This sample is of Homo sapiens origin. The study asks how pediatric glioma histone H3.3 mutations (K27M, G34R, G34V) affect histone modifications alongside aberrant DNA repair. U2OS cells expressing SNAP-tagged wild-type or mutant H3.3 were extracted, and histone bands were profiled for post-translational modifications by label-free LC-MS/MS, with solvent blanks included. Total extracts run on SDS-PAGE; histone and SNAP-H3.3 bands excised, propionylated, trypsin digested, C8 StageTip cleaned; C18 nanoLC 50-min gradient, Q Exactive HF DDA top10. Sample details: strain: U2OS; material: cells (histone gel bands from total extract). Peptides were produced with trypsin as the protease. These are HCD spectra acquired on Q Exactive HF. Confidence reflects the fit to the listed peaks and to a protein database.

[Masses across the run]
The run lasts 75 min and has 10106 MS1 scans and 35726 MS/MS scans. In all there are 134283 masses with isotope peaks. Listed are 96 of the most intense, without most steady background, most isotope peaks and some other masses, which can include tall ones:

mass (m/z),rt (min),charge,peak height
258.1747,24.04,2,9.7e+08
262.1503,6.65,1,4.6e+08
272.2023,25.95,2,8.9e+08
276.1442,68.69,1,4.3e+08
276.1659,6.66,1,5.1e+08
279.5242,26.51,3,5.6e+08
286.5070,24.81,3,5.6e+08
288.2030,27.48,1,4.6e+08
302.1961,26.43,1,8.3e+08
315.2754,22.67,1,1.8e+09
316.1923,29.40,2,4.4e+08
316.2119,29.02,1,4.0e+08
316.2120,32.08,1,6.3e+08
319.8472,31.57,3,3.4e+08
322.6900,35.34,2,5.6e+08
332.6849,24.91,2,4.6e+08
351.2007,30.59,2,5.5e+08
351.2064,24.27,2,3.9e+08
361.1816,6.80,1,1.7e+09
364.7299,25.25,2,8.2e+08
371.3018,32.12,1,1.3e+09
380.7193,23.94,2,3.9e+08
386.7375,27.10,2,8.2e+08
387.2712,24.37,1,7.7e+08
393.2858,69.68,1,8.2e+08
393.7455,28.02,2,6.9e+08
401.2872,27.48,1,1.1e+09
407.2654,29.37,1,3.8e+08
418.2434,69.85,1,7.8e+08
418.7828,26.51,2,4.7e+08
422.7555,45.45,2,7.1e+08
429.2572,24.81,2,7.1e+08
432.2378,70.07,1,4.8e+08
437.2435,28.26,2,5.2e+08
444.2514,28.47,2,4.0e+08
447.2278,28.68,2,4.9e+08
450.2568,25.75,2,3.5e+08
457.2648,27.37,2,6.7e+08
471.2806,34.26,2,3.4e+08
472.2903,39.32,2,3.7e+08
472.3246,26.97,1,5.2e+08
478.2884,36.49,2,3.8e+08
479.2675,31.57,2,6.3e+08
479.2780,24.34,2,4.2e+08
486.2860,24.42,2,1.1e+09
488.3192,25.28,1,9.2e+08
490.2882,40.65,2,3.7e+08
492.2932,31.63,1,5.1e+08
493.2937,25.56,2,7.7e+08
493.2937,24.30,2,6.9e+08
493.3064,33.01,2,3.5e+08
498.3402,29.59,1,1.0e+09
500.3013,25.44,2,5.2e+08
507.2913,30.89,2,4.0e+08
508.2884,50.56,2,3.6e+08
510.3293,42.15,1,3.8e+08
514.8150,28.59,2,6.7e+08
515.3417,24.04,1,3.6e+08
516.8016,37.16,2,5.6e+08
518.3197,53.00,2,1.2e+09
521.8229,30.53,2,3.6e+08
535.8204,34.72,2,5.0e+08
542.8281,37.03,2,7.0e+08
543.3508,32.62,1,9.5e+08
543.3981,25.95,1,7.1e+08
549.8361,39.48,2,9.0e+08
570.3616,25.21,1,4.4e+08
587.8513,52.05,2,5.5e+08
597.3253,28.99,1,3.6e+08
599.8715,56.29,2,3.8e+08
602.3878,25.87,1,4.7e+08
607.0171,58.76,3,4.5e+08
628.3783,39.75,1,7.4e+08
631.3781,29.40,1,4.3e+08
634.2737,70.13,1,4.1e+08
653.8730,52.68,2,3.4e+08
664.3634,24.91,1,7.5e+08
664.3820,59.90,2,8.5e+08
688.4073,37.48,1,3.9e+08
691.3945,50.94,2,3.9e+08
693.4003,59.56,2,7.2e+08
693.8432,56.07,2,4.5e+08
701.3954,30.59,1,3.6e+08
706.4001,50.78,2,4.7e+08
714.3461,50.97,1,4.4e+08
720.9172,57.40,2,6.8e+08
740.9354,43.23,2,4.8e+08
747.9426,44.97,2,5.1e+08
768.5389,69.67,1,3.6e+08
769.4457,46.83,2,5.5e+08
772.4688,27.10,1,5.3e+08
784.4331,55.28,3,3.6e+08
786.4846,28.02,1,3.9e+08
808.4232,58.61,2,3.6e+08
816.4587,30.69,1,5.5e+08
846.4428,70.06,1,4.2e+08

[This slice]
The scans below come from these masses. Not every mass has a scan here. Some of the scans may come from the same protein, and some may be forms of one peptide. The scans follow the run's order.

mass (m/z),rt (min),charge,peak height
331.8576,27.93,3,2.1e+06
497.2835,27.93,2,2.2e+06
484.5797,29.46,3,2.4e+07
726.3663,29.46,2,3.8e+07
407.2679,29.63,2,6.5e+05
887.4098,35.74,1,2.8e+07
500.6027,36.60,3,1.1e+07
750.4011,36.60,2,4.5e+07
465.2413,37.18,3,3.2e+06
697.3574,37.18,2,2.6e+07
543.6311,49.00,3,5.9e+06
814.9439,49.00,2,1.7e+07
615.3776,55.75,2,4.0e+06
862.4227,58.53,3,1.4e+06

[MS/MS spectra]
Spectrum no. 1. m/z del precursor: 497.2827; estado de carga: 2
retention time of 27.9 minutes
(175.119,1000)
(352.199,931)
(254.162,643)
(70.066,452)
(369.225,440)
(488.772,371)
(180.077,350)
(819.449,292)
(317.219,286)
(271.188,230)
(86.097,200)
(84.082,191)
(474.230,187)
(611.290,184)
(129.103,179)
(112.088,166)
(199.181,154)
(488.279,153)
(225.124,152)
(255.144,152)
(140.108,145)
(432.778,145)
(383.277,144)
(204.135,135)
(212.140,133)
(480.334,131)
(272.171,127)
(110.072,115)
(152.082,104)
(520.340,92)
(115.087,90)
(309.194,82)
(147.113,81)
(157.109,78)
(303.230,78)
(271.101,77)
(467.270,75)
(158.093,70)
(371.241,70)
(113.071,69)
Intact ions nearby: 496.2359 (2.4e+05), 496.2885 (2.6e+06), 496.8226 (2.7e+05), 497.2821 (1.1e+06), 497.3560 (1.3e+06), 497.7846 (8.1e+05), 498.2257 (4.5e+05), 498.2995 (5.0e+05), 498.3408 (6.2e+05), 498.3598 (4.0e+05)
What each peak is:
Imm-P 70.066
Imm-L/I 86.097
Imm-H 110.072
Imm-R-NH3 112.088
y1-H2O+ 157.109
y1-NH3+ 158.093
y1+ 175.119
a2+ 199.181
b3+ 383.277
y4+ 474.230
p-H2O++ 488.279
p-NH3++ 488.772
b4+ 520.340
y5+ 611.290
b7+ 819.449
Match: LLRHPSDR (95%)
Protein: NudC domain-containing protein 3 (NUDCD3, Q8IVD9)

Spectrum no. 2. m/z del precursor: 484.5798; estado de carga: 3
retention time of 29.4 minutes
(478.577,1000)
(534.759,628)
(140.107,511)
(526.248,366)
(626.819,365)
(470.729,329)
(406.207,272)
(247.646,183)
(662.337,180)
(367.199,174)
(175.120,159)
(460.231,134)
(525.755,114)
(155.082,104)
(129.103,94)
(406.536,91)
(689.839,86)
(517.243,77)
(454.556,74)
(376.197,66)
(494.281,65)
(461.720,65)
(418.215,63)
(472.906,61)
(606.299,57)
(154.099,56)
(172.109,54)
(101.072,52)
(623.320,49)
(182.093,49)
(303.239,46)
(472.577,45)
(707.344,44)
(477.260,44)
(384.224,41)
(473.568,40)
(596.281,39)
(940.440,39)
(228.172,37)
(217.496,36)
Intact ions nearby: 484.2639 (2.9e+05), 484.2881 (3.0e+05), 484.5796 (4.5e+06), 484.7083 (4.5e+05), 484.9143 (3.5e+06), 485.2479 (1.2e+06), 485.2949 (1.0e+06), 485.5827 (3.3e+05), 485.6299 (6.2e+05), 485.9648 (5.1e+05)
What each peak is:
a1+ 101.072
a2+ 172.109
y1+ 175.120
b2-H2O+ 182.093
y3++ 247.646
b3-NH3+ 367.199
b3+ 384.224
y6++ 406.207
y9+++ 418.215
y7-H2O++ 461.720
y7++ 470.729
y3-NH3+ 477.260
p-H2O+++ 478.577
y3+ 494.281
y8-H2O++ 525.755
y8-NH3++ 526.248
y8++ 534.759
y4-NH3+ 606.299
y9++ 626.819
y10++ 662.337
y5-NH3+ 707.344
Match: QAK(+56.03)QESTEYRR (90%)
Protein: Vimentin (VIM, P08670)

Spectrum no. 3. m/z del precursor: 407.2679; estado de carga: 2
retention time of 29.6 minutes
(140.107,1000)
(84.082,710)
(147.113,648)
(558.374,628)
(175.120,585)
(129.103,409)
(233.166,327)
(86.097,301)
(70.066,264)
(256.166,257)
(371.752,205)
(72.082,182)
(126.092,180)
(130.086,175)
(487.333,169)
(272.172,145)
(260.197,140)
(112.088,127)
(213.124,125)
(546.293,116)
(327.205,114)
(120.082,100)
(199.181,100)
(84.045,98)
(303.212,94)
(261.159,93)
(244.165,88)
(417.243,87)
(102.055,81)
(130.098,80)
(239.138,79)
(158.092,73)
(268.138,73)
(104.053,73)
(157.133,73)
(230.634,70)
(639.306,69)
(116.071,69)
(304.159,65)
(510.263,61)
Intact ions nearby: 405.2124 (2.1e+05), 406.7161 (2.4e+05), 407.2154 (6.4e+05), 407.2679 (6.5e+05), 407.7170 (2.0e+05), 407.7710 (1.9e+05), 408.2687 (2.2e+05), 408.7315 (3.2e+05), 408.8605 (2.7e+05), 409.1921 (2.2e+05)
What each peak is:
Imm-K-NH3 84.082
Imm-L/I 86.097
Imm-R-NH3 112.088
y1-NH3+ 158.092
y1+ 175.120
b2-NH3+ 239.138
b2+ 256.166
y2+ 303.212
b3+ 327.205
y6++ 371.752
y4+ 487.333
y5+ 558.374
Match: AK(+56.03)AALKR (90%)
Protein: SUMO-activating enzyme subunit 1 (SAE1, Q9UBE0)

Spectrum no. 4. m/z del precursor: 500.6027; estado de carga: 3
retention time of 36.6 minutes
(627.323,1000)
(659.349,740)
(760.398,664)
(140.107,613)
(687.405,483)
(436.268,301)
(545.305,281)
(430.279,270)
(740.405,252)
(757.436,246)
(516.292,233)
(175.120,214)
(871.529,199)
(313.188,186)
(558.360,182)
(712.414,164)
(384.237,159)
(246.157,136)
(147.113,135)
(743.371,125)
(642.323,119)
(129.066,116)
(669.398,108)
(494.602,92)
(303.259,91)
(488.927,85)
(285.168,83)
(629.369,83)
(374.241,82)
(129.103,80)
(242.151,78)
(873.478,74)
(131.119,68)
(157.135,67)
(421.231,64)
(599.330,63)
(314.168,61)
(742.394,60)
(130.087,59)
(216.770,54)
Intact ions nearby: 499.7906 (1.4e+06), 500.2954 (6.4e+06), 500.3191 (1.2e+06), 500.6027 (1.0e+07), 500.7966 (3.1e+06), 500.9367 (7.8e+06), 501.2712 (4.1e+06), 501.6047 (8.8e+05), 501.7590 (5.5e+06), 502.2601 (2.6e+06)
What each peak is:
y1+ 175.120
internal-QL 242.151
y2+ 246.157
b2+ 285.168
b5++ 314.168
b3+ 384.237
b7++ 421.231
y3+ 430.279
p-H2O+++ 494.602
y4+ 545.305
a5+ 599.330
b5+ 627.323
y5-NH3+ 642.323
y5+ 659.349
a6+ 712.414
b6+ 740.405
y6-NH3+ 743.371
y6+ 760.398
y7+ 873.478
Match: RQVDQLTNDK(+56.03)AR (90%)
Protein: Vimentin (VIM, P08670)

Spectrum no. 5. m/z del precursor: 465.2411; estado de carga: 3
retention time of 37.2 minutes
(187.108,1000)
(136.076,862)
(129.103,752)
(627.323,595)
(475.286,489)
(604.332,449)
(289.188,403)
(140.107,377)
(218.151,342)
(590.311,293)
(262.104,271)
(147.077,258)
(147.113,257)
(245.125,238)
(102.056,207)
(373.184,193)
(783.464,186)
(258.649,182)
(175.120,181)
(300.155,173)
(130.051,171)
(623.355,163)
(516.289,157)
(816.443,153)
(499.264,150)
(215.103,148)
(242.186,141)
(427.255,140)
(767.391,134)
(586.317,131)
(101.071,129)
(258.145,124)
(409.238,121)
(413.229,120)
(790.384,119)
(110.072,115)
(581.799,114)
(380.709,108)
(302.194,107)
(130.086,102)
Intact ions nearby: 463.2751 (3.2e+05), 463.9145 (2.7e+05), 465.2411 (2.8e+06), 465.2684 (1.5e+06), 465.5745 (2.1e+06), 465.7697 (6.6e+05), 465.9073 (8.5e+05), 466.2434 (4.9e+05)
What each peak is:
Imm-Q 101.071
Imm-E 102.056
y1-H2O+ 129.103
y1-NH3+ 130.086
Imm-Y 136.076
y1+ 147.113
a2+ 187.108
b2+ 215.103
y2+ 218.151
internal-SVA 258.145
y3+ 289.188
internal-RQQ 413.229
y5+ 475.286
b4+ 499.264
y10-NH3++ 581.799
y6-H2O+ 586.317
y10++ 590.311
y6+ 604.332
b5+ 627.323
y7+ 767.391
b6+ 790.384
Match: DVRQQYESVAAK (99%)
Protein: Vimentin (VIM, P08670)

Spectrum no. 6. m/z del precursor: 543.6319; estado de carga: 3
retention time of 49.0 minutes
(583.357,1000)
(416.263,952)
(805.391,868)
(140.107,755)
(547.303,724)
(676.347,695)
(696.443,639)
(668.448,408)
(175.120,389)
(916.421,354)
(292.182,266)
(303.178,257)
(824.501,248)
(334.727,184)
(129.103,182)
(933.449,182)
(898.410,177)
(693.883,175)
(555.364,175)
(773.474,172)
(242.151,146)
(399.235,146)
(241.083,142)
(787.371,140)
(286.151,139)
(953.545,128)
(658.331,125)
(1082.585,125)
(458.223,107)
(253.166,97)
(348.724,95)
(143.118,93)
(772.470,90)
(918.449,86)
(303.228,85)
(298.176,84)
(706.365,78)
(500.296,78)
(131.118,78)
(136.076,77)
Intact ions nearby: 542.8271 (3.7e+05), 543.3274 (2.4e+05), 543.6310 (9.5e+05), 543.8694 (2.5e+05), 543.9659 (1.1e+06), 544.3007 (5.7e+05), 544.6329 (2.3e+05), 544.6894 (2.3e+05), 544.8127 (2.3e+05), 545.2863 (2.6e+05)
What each peak is:
y1+ 175.120
internal-LQ 242.151
b2-NH3+ 253.166
y2-NH3+ 286.151
b4++ 292.182
y2+ 303.178
b5++ 348.724
b3+ 399.235
y3+ 416.263
y7-H2O++ 458.223
y4+ 547.303
a4+ 555.364
b4+ 583.357
y5-H2O+ 658.331
a5+ 668.448
y5+ 676.347
b5+ 696.443
y6+ 805.391
b6+ 824.501
y7-NH3+ 916.421
y7+ 933.449
b7+ 953.545
b8+ 1082.585
Match: LREK(+56.03)LQEEMLQR (90%)
Protein: Vimentin (VIM, P08670)

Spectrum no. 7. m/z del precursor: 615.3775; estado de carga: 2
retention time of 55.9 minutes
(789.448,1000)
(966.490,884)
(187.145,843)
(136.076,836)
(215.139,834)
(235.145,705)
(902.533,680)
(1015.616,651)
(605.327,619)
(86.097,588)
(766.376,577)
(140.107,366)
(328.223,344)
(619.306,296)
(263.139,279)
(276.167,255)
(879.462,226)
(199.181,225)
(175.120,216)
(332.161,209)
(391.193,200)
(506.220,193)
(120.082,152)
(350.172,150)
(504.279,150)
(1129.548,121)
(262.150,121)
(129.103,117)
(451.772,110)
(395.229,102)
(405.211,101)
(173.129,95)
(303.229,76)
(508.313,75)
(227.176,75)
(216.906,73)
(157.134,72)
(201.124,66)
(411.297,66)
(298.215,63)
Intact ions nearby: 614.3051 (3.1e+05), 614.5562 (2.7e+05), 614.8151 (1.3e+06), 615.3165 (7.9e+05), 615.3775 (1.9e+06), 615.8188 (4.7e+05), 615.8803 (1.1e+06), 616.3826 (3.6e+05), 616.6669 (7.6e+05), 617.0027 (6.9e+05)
What each peak is:
Imm-L/I 86.097
internal-TV-CO 173.129
y1+ 175.120
a2+ 187.145
internal-LL-CO 199.181
internal-TV 201.124
b2+ 215.139
internal-LL 227.176
y2+ 276.167
internal-IK(+56.03) 298.215
b3+ 328.223
y6++ 395.229
y3+ 405.211
internal-LIK(+56.03) 411.297
y7++ 451.772
y4+ 504.279
y8++ 508.313
y5+ 605.327
y6+ 789.448
y7+ 902.533
y8+ 1015.616
Match: TLLIK(+56.03)TVETR (90%)
Protein: Vimentin (VIM, P08670)

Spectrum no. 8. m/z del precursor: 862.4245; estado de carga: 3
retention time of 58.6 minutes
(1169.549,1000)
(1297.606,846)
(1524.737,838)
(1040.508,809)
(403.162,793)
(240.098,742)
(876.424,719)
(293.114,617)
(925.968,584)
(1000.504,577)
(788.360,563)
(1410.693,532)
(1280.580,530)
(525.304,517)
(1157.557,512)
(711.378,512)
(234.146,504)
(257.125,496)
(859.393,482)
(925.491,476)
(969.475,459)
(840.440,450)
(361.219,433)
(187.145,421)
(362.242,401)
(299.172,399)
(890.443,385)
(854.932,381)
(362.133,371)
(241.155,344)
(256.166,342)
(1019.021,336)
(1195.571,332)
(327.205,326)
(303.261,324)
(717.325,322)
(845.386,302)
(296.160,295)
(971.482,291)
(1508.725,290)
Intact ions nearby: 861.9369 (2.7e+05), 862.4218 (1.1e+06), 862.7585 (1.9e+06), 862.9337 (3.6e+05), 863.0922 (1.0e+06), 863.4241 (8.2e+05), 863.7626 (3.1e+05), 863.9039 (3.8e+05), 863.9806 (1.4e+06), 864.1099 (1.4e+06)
What each peak is:
y2+ 234.146
b2-NH3+ 240.098
internal-AK(+56.03) 256.166
b2+ 257.125
internal-YE 293.114
internal-K(+56.03)N 299.172
internal-AAK(+56.03) 327.205
y3+ 362.242
b3-NH3+ 403.162
y4+ 525.304
y5+ 711.378
b6-H2O+ 717.325
b7-H2O+ 788.360
y13++ 854.932
b8-H2O+ 859.393
y14++ 890.443
y15++ 925.968
y7+ 969.475
y17++ 1019.021
y8+ 1040.508
b10-H2O+ 1157.557
y9+ 1169.549
y10-NH3+ 1280.580
y10+ 1297.606
y11+ 1410.693
y12+ 1524.737
Match: QQYESVAAK(+56.03)NLQEAEEWYKSK (90%)
Protein: Vimentin (VIM, P08670)

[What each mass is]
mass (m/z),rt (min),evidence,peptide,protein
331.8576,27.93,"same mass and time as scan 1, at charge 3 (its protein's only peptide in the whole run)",LLRHPSDR,NUDCD3 (rests on one peptide)
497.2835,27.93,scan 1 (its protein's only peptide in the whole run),LLRHPSDR,NUDCD3 (rests on one peptide)
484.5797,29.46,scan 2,QAK(+56.03)QESTEYRR,VIM
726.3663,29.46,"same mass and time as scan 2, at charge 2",QAK(+56.03)QESTEYRR,VIM
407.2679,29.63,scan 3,AK(+56.03)AALKR,SAE1
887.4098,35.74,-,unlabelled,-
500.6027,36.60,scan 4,RQVDQLTNDK(+56.03)AR,VIM
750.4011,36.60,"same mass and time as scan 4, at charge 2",RQVDQLTNDK(+56.03)AR,VIM
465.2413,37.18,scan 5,DVRQQYESVAAK,VIM
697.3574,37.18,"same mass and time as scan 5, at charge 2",DVRQQYESVAAK,VIM
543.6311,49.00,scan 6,LREK(+56.03)LQEEMLQR,VIM
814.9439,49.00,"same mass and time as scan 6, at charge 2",LREK(+56.03)LQEEMLQR,VIM
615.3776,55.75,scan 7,TLLIK(+56.03)TVETR,VIM
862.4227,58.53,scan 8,QQYESVAAK(+56.03)NLQEAEEWYKSK,VIM

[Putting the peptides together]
- Scans 2, 4, 5, 6, 7 and 8: 6 peptides of Vimentin (VIM, P08670). These scans cover residues 159-170, 185-196, 271-294, 311-321 and 441-450 of its 466 residues.